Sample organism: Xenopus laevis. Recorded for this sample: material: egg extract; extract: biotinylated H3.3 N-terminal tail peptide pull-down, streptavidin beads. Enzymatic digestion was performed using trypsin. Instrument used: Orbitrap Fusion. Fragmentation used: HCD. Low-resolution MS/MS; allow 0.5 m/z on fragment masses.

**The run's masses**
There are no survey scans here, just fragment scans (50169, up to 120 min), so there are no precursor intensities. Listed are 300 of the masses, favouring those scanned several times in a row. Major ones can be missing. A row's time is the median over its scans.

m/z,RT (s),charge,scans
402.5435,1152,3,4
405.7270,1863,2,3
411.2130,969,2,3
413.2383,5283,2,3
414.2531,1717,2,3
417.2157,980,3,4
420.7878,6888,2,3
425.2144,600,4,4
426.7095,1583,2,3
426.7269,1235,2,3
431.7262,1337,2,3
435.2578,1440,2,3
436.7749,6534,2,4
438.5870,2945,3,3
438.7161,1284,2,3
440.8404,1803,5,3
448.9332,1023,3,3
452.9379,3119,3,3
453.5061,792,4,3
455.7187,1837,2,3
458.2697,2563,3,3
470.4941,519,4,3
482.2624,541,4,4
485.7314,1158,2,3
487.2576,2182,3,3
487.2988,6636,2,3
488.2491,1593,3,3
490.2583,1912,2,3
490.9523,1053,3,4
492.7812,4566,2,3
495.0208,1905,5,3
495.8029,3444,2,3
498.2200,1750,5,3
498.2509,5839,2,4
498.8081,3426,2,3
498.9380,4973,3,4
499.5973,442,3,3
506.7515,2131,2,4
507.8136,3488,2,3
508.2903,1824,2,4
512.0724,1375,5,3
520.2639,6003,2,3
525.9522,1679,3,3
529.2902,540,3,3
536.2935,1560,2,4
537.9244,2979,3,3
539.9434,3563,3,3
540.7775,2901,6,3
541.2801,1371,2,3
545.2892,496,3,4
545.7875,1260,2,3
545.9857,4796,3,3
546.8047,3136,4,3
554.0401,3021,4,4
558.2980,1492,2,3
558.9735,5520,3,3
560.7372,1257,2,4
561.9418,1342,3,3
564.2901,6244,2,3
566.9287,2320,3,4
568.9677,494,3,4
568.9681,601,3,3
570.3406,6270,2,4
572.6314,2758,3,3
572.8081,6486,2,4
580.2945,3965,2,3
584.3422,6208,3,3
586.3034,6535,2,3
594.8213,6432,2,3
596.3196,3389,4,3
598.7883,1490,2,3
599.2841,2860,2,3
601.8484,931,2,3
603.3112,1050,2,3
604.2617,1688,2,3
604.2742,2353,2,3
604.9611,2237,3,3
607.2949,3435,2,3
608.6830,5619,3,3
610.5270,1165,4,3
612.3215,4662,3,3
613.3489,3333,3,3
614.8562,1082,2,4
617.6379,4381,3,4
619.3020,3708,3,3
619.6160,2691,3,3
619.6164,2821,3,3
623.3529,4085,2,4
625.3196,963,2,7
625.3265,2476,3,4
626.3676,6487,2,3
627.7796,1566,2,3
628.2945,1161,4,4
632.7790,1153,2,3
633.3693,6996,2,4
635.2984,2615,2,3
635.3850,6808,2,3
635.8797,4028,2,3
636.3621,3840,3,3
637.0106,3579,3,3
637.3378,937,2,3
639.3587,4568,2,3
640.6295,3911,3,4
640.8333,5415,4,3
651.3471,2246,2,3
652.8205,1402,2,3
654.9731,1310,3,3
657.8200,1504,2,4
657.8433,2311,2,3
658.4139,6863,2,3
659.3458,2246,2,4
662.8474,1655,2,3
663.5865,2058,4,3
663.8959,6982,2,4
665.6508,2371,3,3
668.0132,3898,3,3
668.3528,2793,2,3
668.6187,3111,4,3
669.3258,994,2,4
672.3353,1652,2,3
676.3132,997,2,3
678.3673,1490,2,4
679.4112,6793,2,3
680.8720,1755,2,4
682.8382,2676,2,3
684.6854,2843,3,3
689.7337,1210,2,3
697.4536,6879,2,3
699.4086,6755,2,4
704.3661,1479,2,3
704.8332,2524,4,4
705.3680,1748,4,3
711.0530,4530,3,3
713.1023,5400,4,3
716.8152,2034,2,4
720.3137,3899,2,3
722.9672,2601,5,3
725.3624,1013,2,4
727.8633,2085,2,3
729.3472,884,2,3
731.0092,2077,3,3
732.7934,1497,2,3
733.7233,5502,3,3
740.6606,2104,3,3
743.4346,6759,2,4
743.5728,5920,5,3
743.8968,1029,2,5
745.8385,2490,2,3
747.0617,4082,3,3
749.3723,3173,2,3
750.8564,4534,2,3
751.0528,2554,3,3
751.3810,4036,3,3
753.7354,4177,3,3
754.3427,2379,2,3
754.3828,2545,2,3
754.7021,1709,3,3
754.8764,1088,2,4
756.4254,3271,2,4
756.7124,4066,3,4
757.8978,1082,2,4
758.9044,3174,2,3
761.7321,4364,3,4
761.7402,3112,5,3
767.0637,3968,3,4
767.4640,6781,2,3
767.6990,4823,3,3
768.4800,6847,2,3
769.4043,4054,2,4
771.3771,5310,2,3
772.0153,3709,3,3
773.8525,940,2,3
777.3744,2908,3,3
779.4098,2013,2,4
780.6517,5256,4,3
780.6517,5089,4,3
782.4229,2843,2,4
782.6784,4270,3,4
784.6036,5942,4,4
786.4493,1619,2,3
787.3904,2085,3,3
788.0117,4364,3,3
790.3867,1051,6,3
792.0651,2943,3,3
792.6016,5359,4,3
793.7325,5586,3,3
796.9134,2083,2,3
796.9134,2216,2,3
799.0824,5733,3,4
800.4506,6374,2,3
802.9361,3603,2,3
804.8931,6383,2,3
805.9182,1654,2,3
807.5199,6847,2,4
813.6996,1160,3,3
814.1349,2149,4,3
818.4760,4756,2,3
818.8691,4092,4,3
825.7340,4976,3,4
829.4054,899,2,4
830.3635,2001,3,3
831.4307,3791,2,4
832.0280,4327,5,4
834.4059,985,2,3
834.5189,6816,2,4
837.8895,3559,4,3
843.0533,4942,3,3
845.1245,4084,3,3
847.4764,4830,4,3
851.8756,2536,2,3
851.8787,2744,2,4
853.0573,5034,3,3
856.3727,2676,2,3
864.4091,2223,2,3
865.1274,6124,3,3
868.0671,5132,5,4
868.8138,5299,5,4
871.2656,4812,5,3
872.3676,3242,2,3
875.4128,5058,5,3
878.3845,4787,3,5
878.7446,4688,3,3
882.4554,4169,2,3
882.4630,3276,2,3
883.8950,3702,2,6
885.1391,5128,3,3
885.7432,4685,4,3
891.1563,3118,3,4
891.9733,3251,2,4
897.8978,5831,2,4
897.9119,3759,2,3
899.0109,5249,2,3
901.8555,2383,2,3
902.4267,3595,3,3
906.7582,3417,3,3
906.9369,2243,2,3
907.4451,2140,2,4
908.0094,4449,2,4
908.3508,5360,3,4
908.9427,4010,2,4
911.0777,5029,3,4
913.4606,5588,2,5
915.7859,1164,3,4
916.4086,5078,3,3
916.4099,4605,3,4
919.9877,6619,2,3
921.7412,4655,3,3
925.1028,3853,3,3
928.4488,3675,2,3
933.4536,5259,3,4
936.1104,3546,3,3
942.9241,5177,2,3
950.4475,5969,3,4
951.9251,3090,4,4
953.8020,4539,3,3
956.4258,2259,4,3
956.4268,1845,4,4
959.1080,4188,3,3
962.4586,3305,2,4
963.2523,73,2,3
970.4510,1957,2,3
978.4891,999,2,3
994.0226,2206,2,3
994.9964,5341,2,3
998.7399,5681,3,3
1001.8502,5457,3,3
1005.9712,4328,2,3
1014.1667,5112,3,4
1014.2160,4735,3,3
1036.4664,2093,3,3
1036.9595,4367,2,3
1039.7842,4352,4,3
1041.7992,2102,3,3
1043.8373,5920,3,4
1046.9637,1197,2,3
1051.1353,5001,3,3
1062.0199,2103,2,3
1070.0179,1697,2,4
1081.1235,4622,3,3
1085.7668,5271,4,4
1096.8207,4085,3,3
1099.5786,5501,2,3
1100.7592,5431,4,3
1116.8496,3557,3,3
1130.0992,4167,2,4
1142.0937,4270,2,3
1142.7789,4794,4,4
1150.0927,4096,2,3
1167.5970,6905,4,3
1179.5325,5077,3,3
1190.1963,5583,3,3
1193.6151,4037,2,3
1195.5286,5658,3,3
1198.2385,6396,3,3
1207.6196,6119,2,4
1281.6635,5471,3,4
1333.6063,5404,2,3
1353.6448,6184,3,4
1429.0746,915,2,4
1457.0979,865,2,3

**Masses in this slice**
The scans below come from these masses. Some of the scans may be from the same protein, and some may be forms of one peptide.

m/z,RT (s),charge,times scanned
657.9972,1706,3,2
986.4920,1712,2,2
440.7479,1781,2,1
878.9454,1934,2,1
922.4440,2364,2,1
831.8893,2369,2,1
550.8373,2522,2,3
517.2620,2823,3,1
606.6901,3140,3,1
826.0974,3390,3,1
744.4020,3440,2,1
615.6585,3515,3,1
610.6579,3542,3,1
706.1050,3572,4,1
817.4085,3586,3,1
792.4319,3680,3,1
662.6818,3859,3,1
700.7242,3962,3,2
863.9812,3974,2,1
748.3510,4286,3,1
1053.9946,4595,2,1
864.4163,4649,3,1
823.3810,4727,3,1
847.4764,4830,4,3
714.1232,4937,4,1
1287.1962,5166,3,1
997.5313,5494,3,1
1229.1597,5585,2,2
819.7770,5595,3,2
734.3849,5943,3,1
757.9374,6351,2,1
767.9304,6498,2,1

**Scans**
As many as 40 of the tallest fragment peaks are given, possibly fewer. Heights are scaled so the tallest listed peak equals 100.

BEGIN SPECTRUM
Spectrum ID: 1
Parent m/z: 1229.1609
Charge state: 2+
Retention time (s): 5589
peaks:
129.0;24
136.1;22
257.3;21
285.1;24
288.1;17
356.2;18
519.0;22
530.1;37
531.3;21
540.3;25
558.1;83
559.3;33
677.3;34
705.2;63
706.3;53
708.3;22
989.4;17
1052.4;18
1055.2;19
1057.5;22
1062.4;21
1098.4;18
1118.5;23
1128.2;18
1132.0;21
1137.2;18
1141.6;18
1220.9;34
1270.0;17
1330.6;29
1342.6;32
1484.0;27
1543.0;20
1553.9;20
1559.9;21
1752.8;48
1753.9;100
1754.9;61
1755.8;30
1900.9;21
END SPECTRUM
Ions assigned:
ion	m/z
y2	288.1
y9	989.4
y14	1543.0
y16	1752.8
b5	558.1
b6	705.2
b10	1128.2
b5-H2O	540.3
a5	530.1
a6	677.3
parent-NH3^2+	1220.9
immonium Y	136.1
b5 isotope	559.3
Ranking:
* SVYAHFPINVVIQESGSLVEIR [90%]

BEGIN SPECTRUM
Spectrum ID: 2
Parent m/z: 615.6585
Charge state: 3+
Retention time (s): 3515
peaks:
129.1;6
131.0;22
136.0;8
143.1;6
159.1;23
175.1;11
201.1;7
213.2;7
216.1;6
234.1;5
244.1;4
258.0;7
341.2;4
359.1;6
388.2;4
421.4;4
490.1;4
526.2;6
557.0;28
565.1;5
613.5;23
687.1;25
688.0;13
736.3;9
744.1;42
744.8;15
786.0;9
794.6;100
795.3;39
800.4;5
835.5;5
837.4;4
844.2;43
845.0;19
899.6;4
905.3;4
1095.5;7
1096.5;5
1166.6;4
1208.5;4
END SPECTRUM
Ions assigned:
ion	m/z
y1	175.1
y4	526.2
y6	736.3
y9^2+	557.0
y10^2+	613.5
y11^2+	687.1
y12^2+	744.1
y13^2+	794.6
y14^2+	844.2
b2	159.1
b4	359.1
y9-NH3	1095.5
b4-H2O	341.2
a2	131.0
immonium Y	136.0
y9-NH3 isotope	1096.5
Ranking:
* SAVTNFIGRYPLSYTR [99%]

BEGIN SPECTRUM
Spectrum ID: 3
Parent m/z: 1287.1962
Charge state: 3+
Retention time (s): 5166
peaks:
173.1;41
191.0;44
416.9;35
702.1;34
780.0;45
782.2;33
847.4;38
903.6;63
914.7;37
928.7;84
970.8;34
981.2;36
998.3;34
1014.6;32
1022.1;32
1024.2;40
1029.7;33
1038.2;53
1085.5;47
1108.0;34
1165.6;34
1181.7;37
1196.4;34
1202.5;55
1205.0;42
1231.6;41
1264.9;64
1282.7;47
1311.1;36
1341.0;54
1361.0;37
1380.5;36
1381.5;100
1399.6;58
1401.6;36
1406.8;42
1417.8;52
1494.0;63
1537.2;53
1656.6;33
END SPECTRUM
Ions assigned: nothing assigned
Ranking: none found

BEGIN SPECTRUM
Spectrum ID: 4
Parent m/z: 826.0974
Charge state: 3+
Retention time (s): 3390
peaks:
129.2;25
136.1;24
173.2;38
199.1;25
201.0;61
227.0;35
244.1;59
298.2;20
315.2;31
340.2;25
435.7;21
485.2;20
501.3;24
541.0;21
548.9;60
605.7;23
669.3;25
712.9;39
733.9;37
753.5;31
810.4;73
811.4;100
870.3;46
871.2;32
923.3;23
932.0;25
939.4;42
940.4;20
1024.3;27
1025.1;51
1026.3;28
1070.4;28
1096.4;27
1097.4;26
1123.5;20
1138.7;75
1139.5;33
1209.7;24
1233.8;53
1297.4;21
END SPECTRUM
Ions assigned:
ion	m/z
y2	244.1
y3	315.2
y5	501.3
y8	810.4
y9	939.4
y19^2+	1024.3
y21^2+	1138.7
b2	201.0
b10	1070.4
b17^2+	932.0
a2	173.2
b3 or y3-NH3	298.2
y9 isotope	940.4
Ranking:
* AEPMTSRAPEPEIQEPVLSVAPK [90%]

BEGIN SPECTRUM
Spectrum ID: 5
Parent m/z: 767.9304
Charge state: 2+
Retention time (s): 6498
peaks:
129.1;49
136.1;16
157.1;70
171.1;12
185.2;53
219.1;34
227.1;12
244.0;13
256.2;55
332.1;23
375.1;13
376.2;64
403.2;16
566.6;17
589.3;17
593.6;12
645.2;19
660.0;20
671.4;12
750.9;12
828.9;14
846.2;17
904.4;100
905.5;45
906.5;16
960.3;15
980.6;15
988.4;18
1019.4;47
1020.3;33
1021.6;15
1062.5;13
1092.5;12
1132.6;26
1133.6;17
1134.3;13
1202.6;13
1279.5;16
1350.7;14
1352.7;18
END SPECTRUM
Ions assigned:
ion	m/z
y5	589.3
y8	904.4
y9	1019.4
y10	1132.6
y11	1279.5
y12	1350.7
b2	185.2
b3	256.2
b4	403.2
y1-H2O	129.1
a2	157.1
a4	375.1
y8 isotope	905.5
y9 isotope	1020.3
y10 isotope	1133.6
Ranking:
* AIAFLDPAFSELLK [90%]

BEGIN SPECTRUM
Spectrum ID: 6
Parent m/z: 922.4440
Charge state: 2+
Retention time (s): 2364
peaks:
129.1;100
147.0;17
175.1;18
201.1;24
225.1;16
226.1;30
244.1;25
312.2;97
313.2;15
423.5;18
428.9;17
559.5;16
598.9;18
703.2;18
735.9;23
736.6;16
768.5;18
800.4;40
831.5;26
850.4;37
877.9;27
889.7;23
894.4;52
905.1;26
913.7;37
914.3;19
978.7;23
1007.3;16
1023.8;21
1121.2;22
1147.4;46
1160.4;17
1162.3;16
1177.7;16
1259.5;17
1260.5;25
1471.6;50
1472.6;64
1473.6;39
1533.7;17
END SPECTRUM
Ions assigned:
ion	m/z
y1	175.1
y2	312.2
y6	831.5
y10	1259.5
y12	1471.6
y12^2+	736.6
y13^2+	800.4
b8	914.3
parent-H2O^2+	913.7
Ranking:
* [+42.0106]-SDKPDLSEVEKFDHR [99%]

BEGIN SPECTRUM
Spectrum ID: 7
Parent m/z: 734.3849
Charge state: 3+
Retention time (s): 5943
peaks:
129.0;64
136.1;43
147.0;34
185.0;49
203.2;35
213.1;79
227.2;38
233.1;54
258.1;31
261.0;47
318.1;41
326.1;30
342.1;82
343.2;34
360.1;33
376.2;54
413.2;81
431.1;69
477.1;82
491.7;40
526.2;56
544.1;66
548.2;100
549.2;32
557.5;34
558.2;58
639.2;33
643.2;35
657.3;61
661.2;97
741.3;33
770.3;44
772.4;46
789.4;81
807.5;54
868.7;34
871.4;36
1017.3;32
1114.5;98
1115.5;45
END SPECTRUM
Ions assigned:
ion	m/z
y1	147.0
y3	376.2
y4	477.1
y5	548.2
y6	661.2
y7	789.4
y10	1114.5
y10^2+	558.2
b2	261.0
b3	360.1
b4	431.1
b6	657.3
b7	770.3
y1-H2O	129.0
b5-H2O	526.2
b6-H2O	639.2
a2	233.1
b5 or b10^2+	544.1
y5 isotope	549.2
y10 isotope	1115.5
Ranking:
* EMVALLLSDDPDLQLATTQK [99%]

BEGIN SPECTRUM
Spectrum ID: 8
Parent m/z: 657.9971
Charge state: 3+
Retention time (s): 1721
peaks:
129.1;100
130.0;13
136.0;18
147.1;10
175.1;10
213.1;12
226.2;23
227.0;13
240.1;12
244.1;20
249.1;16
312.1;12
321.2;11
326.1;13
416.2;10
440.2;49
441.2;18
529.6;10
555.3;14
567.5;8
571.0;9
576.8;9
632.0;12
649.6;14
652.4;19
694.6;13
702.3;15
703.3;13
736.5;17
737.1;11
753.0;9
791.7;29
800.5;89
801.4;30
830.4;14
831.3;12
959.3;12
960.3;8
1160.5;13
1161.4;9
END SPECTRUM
Against scan 6, this peptide measures about 128.10 Da heavier. Shifted by that mass, divided by the ion's charge: scan 6's y2 to 440.2 (y3 here), y6 to 959.3 (y7 here), y12^2+ to 800.5 (y13^2+ here).
Ions assigned:
ion	m/z
y1	147.1
y3	440.2
y4	555.3
y5	702.3
y6	830.4
y7	959.3
y8^2+	529.6
y11^2+	694.6
y13^2+	800.5
y14^3+	576.8
y1-H2O	129.1
y3 isotope	441.2
y7 isotope	960.3
Ranking:
* [+42.0106]-SDKPDLSEVEKFDHRK [99%]

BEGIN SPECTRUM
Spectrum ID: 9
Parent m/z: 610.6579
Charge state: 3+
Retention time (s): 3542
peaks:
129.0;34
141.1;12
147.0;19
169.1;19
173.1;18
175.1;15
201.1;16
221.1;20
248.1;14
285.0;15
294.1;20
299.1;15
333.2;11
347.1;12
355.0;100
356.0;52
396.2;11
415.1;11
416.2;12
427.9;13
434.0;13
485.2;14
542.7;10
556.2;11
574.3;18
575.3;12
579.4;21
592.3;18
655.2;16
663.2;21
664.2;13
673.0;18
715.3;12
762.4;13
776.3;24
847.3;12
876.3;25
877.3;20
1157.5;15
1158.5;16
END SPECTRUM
Ions assigned:
ion	m/z
y1	147.0
y2	248.1
y3	347.1
y4	434.0
y6	663.2
y7	762.4
y8	876.3
y11	1157.5
y11^2+	579.4
b2	175.1
b4	333.2
b6	574.3
y1-H2O	129.0
y4-H2O	416.2
b6-H2O	556.2
b7-H2O	655.2
Ranking:
* SSGTLQVPAINVNDSVTK [99%]

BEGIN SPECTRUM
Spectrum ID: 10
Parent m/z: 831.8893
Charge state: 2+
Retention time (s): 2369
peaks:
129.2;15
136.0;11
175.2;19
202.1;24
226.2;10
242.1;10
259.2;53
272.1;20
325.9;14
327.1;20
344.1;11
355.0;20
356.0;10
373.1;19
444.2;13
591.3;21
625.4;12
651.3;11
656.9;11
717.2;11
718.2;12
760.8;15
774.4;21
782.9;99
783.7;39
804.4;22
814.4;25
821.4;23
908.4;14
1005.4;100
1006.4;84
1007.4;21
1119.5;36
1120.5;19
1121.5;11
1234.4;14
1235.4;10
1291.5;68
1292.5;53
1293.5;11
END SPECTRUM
Ions assigned:
ion	m/z
y1	175.2
y2	272.1
y3	373.1
y4	444.2
y5	591.3
y7	821.4
y8	908.4
y9	1005.4
y10	1119.5
y12	1291.5
b2	202.1
b3	259.2
y7-NH3	804.4
b3-NH3	242.1
a4	344.1
y10 isotope	1120.5
y12 isotope	1292.5
Ranking:
* SNGIGDNPSTEFATPR [99%]

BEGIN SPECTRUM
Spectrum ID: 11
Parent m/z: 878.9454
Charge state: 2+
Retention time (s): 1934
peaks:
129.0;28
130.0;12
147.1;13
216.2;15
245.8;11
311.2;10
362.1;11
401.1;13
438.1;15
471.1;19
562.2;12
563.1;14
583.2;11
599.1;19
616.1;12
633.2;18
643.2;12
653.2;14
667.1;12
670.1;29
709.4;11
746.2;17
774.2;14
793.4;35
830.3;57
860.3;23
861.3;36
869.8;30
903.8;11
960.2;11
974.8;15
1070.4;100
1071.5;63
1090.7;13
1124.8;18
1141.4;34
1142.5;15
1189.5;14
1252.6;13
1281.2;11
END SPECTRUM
Ions assigned:
ion	m/z
y1	147.1
y3	362.1
y5	562.2
y6	633.2
y7	746.2
y8	860.3
y10	1070.4
y11	1141.4
b2	216.2
b6	616.1
y1-H2O	129.0
y12-NH3	1252.6
b5-NH3	471.1
b6-NH3	599.1
b7-NH3	670.1
parent-H2O^2+	869.8
y10 isotope	1071.5
y11 isotope	1142.5
Ranking:
* QSSANQAPLNLAAESQK [99%]

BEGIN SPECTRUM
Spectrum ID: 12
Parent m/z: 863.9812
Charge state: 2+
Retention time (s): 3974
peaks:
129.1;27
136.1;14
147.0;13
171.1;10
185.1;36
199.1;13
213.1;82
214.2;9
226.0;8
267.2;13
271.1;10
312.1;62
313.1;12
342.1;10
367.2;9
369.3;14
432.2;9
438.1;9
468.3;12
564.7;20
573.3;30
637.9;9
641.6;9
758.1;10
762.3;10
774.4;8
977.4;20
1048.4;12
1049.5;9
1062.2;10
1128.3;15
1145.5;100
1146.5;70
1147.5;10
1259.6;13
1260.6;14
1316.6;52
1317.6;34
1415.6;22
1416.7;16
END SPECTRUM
Ions assigned:
ion	m/z
y1	147.0
y4	432.2
y7	762.3
y9	977.4
y10	1048.4
y11	1145.5
y11^2+	573.3
y12	1259.6
y13	1316.6
y14	1415.6
y15^2+	758.1
b2	213.1
b3	312.1
b5	468.3
y1-H2O	129.1
a2	185.1
y10 isotope	1049.5
y11 isotope	1146.5
y13 isotope	1317.6
y14 isotope	1416.7
Ranking:
* VIVVGNPANTNCLTALK [99%]

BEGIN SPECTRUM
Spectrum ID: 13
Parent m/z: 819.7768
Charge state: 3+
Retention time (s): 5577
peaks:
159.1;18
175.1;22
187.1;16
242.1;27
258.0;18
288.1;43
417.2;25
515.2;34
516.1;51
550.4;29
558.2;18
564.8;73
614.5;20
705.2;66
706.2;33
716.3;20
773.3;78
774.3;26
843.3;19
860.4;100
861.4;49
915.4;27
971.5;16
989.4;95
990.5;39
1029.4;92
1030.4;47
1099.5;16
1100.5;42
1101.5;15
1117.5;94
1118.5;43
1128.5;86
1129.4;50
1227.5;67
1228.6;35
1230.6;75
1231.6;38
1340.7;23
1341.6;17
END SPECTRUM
The same neutral mass as scan 1, in a different charge state and at about the same time. Shared peaks include scan 1's b5, b6, b10, y2 and y9.
Ions assigned:
ion	m/z
y1	175.1
y2	288.1
y3	417.2
y4	516.1
y6	716.3
y7	773.3
y8	860.4
y9	989.4
y10	1117.5
y11	1230.6
b2	187.1
b5	558.2
b6	705.2
b8	915.4
b9	1029.4
b9^2+	515.2
b10	1128.5
b10^2+	564.8
b11	1227.5
b11^2+	614.5
b12	1340.7
y10-H2O	1099.5
a2	159.1
y8-NH3 or b15^2+	843.3
b18^2+ or y9-H2O	971.5
y10-NH3 or a10	1100.5
b6 isotope	706.2
y7 isotope	774.3
y8 isotope	861.4
y9 isotope	990.5
b9 isotope	1030.4
y10 isotope	1118.5
b10 isotope	1129.4
b11 isotope	1228.6
y11 isotope	1231.6
b12 isotope	1341.6
Ranking:
* SVYAHFPINVVIQESGSLVEIR [99%]

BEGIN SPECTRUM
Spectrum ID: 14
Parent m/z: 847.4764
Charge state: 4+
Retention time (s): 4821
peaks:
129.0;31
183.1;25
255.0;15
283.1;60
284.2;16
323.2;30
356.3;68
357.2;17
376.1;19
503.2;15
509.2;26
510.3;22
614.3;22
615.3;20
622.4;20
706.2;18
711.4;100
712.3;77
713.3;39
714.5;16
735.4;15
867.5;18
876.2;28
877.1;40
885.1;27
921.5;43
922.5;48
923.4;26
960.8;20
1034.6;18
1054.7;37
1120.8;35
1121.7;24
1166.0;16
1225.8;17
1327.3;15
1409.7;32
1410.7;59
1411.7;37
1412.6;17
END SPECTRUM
Ions assigned:
ion	m/z
y6	614.3
y7	711.4
y7^2+	356.3
y9	921.5
y10	1034.6
y13	1409.7
b2	129.0
b15	1410.7
b15^2+	706.2
b18^2+	876.2
y5-H2O	509.2
b15 isotope	1411.7
Ranking:
* AGVPGQPEPPKPSAPVQLKVPYDLPLPSGVVPR [90%]

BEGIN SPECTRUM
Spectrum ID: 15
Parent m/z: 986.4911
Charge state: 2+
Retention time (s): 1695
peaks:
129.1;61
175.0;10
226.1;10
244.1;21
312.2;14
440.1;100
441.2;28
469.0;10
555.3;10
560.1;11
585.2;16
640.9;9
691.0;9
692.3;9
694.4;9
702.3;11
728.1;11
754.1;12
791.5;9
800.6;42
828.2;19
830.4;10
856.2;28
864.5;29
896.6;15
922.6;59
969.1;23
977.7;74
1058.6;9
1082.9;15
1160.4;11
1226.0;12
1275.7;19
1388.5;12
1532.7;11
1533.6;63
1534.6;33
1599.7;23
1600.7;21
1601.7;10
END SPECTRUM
The same neutral mass as scan 8, at another charge and at about the same time. Recurring here: scan 8's y3, y4, y5, y6, y11^2+ and y13^2+.
Ions assigned:
ion	m/z
y3	440.1
y4	555.3
y5	702.3
y6	830.4
y8	1058.6
y11^2+	694.4
y13	1599.7
y13^2+	800.6
y14^2+	864.5
b5	585.2
b13	1532.7
y1-H2O	129.1
y13-H2O^2+	791.5
parent-H2O^2+	977.7
y3 isotope	441.2
y13 isotope	1600.7
Ranking:
* [+42.0106]-SDKPDLSEVEKFDHRK [99%]

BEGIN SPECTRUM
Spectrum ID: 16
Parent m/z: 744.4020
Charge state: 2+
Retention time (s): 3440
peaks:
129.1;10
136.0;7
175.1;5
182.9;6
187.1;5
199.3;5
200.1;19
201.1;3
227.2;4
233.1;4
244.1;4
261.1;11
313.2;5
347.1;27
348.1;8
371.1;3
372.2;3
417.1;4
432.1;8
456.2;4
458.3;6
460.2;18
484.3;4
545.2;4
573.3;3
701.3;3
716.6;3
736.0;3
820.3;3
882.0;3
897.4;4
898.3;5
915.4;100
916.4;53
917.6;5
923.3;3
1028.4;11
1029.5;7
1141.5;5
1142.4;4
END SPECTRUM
Ions assigned:
ion	m/z
y1	175.1
y3	417.1
y9	915.4
y9^2+	458.3
y10	1028.4
y11	1141.5
b2	200.1
b3	347.1
b4	460.2
b5	573.3
y4-H2O	456.2
y9-H2O	897.4
y9-NH3	898.3
b2-NH3	182.9
a4	432.1
y9 isotope	916.4
y10 isotope	1029.5
y11 isotope	1142.4
Ranking:
* AQFLIPSGSLGQNR [90%]

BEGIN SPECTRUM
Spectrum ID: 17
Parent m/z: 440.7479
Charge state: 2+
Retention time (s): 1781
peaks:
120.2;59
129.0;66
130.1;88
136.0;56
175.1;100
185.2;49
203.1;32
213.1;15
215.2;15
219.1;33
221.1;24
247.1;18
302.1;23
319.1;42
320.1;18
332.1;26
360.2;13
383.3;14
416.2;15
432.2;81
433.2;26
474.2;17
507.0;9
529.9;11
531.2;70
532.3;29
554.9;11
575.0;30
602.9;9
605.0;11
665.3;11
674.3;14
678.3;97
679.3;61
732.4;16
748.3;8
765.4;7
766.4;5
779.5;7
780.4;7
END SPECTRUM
Ions assigned:
ion	m/z
y1	175.1
y3	319.1
y4	432.2
y5	531.2
y6	678.3
y7	779.5
b2	203.1
y3-NH3	302.1
b3-H2O	332.1
immonium F	120.2
y4 isotope	433.2
y5 isotope	532.3
Ranking:
* TTFVLGSR [99%]

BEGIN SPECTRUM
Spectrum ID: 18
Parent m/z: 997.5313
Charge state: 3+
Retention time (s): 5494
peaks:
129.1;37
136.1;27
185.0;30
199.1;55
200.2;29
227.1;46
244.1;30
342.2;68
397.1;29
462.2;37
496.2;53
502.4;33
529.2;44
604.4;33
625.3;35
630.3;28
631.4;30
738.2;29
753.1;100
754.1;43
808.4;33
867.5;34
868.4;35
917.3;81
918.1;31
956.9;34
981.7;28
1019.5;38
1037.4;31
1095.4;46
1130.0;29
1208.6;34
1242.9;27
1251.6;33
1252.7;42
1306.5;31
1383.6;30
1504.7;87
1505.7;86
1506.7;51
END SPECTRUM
Ions assigned:
ion	m/z
y5	529.2
y6	630.3
y9	1019.5
y11^2+	604.4
y12	1306.5
y14	1504.7
y14^2+	753.1
y14^3+	502.4
y16^2+	867.5
y19^2+	1037.4
y24^2+	1251.6
b2	227.1
b3	342.2
y21-NH3^2+	1130.0
a2	199.1
b9 or y17^2+	917.3
y24-H2O^2+ or y24-NH3^2+	1242.9
y14 isotope	1505.7
Ranking:
* LLDFGGLSNLQVTQPTVGMNFKTPRGTV [90%]

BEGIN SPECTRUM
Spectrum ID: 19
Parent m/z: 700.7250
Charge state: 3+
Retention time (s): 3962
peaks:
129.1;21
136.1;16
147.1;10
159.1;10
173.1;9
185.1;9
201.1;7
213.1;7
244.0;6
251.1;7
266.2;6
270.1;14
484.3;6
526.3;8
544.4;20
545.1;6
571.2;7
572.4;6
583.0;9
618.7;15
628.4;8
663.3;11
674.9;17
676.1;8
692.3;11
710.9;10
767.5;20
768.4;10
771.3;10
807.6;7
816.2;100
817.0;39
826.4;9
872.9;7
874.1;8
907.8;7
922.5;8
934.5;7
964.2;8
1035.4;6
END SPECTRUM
Ions assigned:
ion	m/z
y4^2+	251.1
y10^2+	526.3
y12^2+	618.7
y13^2+	674.9
y14^2+	710.9
y16^2+	767.5
y17^2+	816.2
y17^3+	544.4
y19^2+	922.5
b2	201.1
y2-H2O	270.1
y4-NH3	484.3
b8-H2O	663.3
a2 or y3^2+	173.1
y11^2+ or y18^3+	583.0
Ranking:
* AEGPDPGGALALGPSVPIRGIR [99%]

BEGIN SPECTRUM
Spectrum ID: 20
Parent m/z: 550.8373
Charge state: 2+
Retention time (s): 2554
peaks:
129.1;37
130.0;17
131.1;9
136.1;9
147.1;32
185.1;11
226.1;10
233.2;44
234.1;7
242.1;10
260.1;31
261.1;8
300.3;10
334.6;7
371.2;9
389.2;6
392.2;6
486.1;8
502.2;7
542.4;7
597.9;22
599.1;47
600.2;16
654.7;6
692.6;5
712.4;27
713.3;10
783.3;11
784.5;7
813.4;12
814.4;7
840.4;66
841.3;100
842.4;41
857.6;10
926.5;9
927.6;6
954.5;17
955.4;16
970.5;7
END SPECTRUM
Ions assigned:
ion	m/z
y1	147.1
y3	389.2
y7	841.3
b2	260.1
b6	712.4
b7	840.4
b8	954.5
y1-H2O	129.1
y3-H2O	371.2
b2-H2O	242.1
a8	926.5
y5^2+ or b5^2+	300.3
y5 or b5	599.1
b6 isotope	713.3
y7 isotope	842.4
Ranking:
* KMNKPLKNK [90%]

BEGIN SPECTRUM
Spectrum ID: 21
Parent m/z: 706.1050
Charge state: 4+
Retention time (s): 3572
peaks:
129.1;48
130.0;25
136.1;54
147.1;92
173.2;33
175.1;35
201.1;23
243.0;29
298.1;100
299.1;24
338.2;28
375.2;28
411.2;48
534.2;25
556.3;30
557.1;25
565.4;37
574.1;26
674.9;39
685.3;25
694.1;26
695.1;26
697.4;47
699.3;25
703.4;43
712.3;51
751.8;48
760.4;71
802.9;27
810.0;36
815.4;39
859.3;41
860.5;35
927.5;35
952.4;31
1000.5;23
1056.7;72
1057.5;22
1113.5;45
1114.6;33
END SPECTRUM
Ions assigned:
ion	m/z
y1	175.1
y5	574.1
y7	815.4
y8	952.4
y12^2+	674.9
y13^2+	703.4
y14^2+	760.4
y15^2+	810.0
b4^2+	243.0
b5	556.3
b6	685.3
b8	927.5
b9	1056.7
b9 isotope	1057.5
Ranking:
* TNRLAELEEFVNGPNNAHIQQVGDR [99%]

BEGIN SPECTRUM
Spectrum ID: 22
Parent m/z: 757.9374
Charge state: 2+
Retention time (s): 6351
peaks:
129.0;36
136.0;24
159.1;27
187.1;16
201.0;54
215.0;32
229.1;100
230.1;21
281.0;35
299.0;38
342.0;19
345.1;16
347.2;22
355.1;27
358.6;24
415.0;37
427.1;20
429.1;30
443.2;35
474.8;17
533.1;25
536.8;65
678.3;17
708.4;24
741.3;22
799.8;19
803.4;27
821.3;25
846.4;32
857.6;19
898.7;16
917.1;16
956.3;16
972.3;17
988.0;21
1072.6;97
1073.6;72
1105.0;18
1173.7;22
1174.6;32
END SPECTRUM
Ions assigned:
ion	m/z
y3	347.2
y8	846.4
y10	1072.6
y10^2+	536.8
y11	1173.7
y13^2+	708.4
b2	229.1
b4	443.2
y1-H2O	129.0
a2	201.0
y10 isotope	1073.6
Ranking:
* VEITPESILSVLSK [99%]

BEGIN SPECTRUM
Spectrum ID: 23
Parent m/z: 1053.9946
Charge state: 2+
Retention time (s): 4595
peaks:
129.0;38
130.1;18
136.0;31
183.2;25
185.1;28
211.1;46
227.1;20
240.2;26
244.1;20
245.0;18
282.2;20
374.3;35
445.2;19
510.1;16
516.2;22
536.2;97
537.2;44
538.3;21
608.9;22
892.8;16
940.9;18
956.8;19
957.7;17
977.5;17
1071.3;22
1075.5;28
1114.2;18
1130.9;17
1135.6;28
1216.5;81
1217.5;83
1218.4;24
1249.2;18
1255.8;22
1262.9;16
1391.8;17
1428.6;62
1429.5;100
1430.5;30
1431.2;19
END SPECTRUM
Ions assigned:
ion	m/z
y4	536.2
y10	1216.5
y10^2+	608.9
y12	1428.6
b3	240.2
b5	516.2
immonium Y	136.0
y4 isotope	537.2
Ranking:
* AAPLYYPDPYAAYDPTYR [90%]

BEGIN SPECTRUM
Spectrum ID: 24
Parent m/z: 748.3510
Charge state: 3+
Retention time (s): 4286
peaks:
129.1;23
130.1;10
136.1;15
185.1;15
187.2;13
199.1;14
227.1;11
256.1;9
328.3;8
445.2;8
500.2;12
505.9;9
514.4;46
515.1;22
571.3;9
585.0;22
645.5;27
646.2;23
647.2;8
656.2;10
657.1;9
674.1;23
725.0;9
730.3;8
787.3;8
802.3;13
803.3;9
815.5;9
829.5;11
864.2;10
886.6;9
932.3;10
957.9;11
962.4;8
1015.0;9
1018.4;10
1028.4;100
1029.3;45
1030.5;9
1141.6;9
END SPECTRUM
Ions assigned:
ion	m/z
y7	802.3
y9	1028.4
y9^2+	514.4
y10	1141.6
y10^2+	571.3
b7	674.1
b8	787.3
b7-H2O or y6-H2O	656.2
y9 isotope	1029.3
Ranking:
* [+42.0106]-SEDGTAAIADEIPEQQNAVSR [90%]

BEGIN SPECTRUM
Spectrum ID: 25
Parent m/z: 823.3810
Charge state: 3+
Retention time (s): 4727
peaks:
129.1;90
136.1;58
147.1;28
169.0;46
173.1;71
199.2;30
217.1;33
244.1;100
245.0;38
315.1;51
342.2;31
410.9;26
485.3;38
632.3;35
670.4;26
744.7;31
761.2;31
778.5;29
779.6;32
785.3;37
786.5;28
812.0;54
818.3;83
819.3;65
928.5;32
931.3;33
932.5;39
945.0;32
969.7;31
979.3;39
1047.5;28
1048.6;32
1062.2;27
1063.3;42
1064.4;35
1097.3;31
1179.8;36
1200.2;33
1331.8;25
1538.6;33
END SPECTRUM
Ions assigned:
ion	m/z
y1	147.1
y2	244.1
y3	315.1
y5	485.3
y6	632.3
y8	818.3
y9	931.3
b6	670.4
b7	785.3
b8	932.5
b9	1063.3
y1-H2O	129.1
a2	173.1
b9 isotope	1064.4
Ranking:
* TVSRPEDFMDEDDLGEFGIAPK [99%]

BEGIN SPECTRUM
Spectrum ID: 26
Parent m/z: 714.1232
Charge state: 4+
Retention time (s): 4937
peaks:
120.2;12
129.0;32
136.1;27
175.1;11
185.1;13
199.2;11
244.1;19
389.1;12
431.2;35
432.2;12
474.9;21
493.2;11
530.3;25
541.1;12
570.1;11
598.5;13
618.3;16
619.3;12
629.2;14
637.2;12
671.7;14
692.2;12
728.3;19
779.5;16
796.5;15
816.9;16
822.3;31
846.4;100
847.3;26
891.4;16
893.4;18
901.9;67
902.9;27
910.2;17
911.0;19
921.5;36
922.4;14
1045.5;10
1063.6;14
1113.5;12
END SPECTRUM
Ions assigned:
ion	m/z
y1	175.1
y4	431.2
y5	530.3
y6	629.2
y7	728.3
y8	891.4
y15^2+	846.4
y16^2+	910.2
b5	618.3
b7	822.3
b8	921.5
b18^2+	1063.6
b19^2+	1113.5
a8	893.4
immonium Y	136.1
y4 isotope	432.2
b8 isotope	922.4
Ranking:
* KIYNVFGVIQGFEQSDHYVVVGAQR [99%]

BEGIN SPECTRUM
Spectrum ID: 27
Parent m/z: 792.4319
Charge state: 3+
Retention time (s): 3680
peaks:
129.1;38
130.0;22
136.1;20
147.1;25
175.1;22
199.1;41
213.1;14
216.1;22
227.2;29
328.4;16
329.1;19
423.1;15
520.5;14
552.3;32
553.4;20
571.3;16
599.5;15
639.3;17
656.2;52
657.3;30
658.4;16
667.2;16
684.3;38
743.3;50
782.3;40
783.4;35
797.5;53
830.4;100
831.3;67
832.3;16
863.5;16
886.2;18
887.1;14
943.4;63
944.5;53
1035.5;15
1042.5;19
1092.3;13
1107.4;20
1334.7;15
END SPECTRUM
Ions assigned:
ion	m/z
y1	175.1
y6	656.2
y6^2+	329.1
y7	743.3
y8	830.4
y9	943.4
y10	1042.5
y15^2+	797.5
b2	227.2
b5	571.3
b7	782.3
b12^2+	667.2
y6-NH3	639.3
a2	199.1
y8 isotope	831.3
Ranking:
* LLSKEPNPPIDEVISSPGVVER [90%]

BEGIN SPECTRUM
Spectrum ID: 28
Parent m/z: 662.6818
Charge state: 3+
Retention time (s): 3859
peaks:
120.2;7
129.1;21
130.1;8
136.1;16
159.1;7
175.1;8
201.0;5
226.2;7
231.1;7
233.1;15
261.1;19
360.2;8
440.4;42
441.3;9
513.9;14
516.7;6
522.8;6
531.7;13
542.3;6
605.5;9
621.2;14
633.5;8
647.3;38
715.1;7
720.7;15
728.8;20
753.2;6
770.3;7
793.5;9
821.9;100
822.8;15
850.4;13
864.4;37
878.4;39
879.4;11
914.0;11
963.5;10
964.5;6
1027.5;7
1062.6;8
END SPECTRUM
Ions assigned:
ion	m/z
y2	231.1
b9^2+	513.9
b10^2+	542.3
b12^2+	647.3
b13^2+	728.8
b14^2+	793.5
b15^2+	821.9
b16^2+	878.4
y16-NH3^2+ or y16-H2O^2+	850.4
immonium Y	136.1
Ranking:
* LRRDSPEGDGPIYEGLVL [90%]

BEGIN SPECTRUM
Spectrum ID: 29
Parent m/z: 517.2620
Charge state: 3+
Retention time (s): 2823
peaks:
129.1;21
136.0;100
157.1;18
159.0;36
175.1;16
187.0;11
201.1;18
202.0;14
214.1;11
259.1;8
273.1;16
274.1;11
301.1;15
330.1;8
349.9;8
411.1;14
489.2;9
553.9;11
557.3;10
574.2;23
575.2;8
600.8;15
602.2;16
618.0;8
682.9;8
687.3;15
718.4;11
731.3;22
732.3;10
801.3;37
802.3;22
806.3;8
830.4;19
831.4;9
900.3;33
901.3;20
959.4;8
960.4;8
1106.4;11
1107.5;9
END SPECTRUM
Ions assigned:
ion	m/z
y1	175.1
y2	274.1
y3	411.1
y4	574.2
y5	687.3
y6	801.3
y7	900.3
y7^3+	301.1
y11^2+	600.8
b2	187.0
b3	349.9
b10^2+	489.2
y1-H2O	157.1
b8-H2O	731.3
a2	159.0
y10^2+ or y4-NH3	557.3
immonium Y	136.0
y4 isotope	575.2
b8-H2O isotope	732.3
y6 isotope	802.3
y7 isotope	901.3
Ranking:
* DAYSGGVVNLYHVR [99%]

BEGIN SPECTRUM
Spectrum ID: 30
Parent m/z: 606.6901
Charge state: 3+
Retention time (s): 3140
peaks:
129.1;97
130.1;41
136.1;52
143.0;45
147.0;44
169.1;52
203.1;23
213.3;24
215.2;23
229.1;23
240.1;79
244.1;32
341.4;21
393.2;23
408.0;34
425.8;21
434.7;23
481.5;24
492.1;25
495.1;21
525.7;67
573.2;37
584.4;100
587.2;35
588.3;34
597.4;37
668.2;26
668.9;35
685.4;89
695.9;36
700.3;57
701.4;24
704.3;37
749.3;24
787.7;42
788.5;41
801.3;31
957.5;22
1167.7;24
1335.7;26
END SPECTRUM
Ions assigned:
ion	m/z
y1	147.0
y6	700.3
y8	957.5
y10	1167.7
y10^2+	584.4
y12	1335.7
y12^2+	668.9
y13^2+	704.3
y15^2+	787.7
y15^3+	525.7
b2	143.0
b3	244.1
y6 isotope	701.4
Ranking:
* AATPAAPAPIEKPIVLMK [99%]

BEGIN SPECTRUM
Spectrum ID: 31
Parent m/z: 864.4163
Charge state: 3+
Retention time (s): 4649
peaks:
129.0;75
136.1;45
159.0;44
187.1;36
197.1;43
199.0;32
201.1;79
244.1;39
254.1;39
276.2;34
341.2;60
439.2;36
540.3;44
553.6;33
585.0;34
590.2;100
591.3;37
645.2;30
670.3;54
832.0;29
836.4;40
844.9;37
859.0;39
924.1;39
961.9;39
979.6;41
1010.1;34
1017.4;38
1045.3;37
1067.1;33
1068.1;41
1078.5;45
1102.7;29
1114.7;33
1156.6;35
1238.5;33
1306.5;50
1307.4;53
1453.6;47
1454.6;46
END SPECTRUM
Ions assigned:
ion	m/z
y5	590.2
y9	1078.5
y11	1306.5
y12	1453.6
y17^2+	1017.4
b2	159.0
y1-H2O	129.0
a3	244.1
y11-NH3^2+ or y11-H2O^2+	645.2
immonium Y	136.1
y5 isotope	591.3
y12 isotope	1454.6
Ranking:
* GTLSVTSSELYFEVEEDDPAFKK [90%]

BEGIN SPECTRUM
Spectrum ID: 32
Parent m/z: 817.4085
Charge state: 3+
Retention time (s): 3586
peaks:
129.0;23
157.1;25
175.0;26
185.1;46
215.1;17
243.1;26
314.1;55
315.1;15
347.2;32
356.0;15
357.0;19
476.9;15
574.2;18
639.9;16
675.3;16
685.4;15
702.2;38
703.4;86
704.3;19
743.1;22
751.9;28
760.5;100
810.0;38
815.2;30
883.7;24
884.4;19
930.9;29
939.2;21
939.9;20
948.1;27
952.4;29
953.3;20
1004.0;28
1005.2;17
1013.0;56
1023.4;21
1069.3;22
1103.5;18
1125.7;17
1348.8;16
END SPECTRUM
Against scan 21, the neutral mass is about 371.19 Da lighter. Shared peaks include scan 21's y1, y5, y7, y8, y13^2+, y14^2+ and y15^2+. Shifted by that mass: scan 21's b5 to 185.1 (b2 here), b6 to 314.1 (b3 here), b9 to 685.4 (b6 here).
Ions assigned:
ion	m/z
y1	175.0
y3	347.2
y5	574.2
y6	702.2
y7	815.2
y8	952.4
y8^2+	476.9
y9	1023.4
y13^2+	703.4
y14^2+	760.5
y15^2+	810.0
y16^2+	883.7
y17^2+	948.1
y18^2+	1013.0
y19^2+	1069.3
b2	185.1
b3	314.1
b6	685.4
y12^2+ or y18^3+	675.3
y8 isotope	953.3
Ranking:
* LAELEEFVNGPNNAHIQQVGDR [99%]

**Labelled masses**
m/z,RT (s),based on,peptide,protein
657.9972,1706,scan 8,[+42.0106]-SDKPDLSEVEKFDHRK,Uncharacterized protein (A0A974H7I9)
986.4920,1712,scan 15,[+42.0106]-SDKPDLSEVEKFDHRK,Uncharacterized protein (A0A974H7I9)
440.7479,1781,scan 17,TTFVLGSR,Deoxynucleotidyltransferase terminal-interacting protein 1 (A0A974BTH0)
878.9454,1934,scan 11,QSSANQAPLNLAAESQK,sec16a.L
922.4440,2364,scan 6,[+42.0106]-SDKPDLSEVEKFDHR,Uncharacterized protein (A0A974H7I9)
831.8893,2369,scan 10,SNGIGDNPSTEFATPR,Lipopolysaccharide-responsive and beige-like anchor protein isoform X1 (A0A8J1MUL7)
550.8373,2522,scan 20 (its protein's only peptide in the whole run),KMNKPLKNK,SH2 domain-containing protein (A0A974H6E7) (rests on one peptide)
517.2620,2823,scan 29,DAYSGGVVNLYHVR,psmb5.L
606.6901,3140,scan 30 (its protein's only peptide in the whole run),AATPAAPAPIEKPIVLMK,smg9 (rests on one peptide)
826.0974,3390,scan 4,AEPMTSRAPEPEIQEPVLSVAPK,gpatch1.L
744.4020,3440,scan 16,AQFLIPSGSLGQNR,sae1
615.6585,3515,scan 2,SAVTNFIGRYPLSYTR,tfrc.L
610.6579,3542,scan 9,SSGTLQVPAINVNDSVTK,ahcy-a (or a close relative)
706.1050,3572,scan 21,TNRLAELEEFVNGPNNAHIQQVGDR,cltc.S
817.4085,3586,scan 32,LAELEEFVNGPNNAHIQQVGDR,cltc.S
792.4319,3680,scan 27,LLSKEPNPPIDEVISSPGVVER,a variant or close relative of kpna6.L
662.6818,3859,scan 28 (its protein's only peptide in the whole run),LRRDSPEGDGPIYEGLVL,vps35.S (rests on one peptide)
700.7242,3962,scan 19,AEGPDPGGALALGPSVPIRGIR,Lipopolysaccharide-responsive and beige-like anchor protein isoform X1 (A0A8J1MUL7)
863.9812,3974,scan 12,VIVVGNPANTNCLTALK,mdh1
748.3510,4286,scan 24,[+42.0106]-SEDGTAAIADEIPEQQNAVSR,plin3.S
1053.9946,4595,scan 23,AAPLYYPDPYAAYDPTYR,sec16a.L
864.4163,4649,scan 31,GTLSVTSSELYFEVEEDDPAFKK,Lipopolysaccharide-responsive and beige-like anchor protein isoform X1 (A0A8J1MUL7)
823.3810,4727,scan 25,TVSRPEDFMDEDDLGEFGIAPK,gpatch1.L
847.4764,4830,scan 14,AGVPGQPEPPKPSAPVQLKVPYDLPLPSGVVPR,lgals3.L
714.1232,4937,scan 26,KIYNVFGVIQGFEQSDHYVVVGAQR,tfrc.L
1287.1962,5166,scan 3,no label,-
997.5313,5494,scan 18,LLDFGGLSNLQVTQPTVGMNFKTPRGTV,Small ribosomal subunit protein eS17 (A0A974HR99)
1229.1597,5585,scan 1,SVYAHFPINVVIQESGSLVEIR,Large ribosomal subunit protein uL6 (A0A974I0J7)
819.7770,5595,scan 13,SVYAHFPINVVIQESGSLVEIR,Large ribosomal subunit protein uL6 (A0A974I0J7)
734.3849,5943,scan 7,EMVALLLSDDPDLQLATTQK,kpna6.L
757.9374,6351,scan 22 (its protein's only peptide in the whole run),VEITPESILSVLSK,rprd2.S (rests on one peptide)
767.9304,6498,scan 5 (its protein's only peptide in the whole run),AIAFLDPAFSELLK,dtx3l.L (rests on one peptide)

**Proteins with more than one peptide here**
- Scans 2 and 26: 2 peptides of Transferrin receptor protein 1 (tfrc.L, A0A1L8G9X7). These scans cover residues 6-21 and 396-420 of its 775 residues.
- Scans 4 and 25: 2 peptides of G-patch domain-containing protein (gpatch1.L, A0A974D322). These scans cover residues 87-108 and 771-793 of its 917 residues.
- Scans 6, 8 and 15: 2 peptides of Uncharacterized protein (XELAEV_18038530mg, A0A974H7I9). These scans cover residues 2-17 of its 81 residues.
- Scans 7 and 27: 2 peptides of Importin subunit alpha (kpna6.L, Q70PC5) or of its close relatives.
- Scans 10, 19 and 31: 3 peptides of Lipopolysaccharide-responsive and beige-like anchor protein isoform X1 (LOC108699406, A0A8J1MUL7). These scans cover residues 19-40, 2051-2073 and 2636-2651 of its 2824 residues.
- Scans 11 and 23: 2 peptides of Protein transport protein sec16 (sec16a.L, A0A8J0TIW6). These scans cover residues 883-899 and 1141-1158 of its 2345 residues.
- Scans 21 and 32: 2 peptides of Clathrin heavy chain (cltc.S, A0A8J1MF51). These scans cover residues 1181-1205 of its 1683 residues.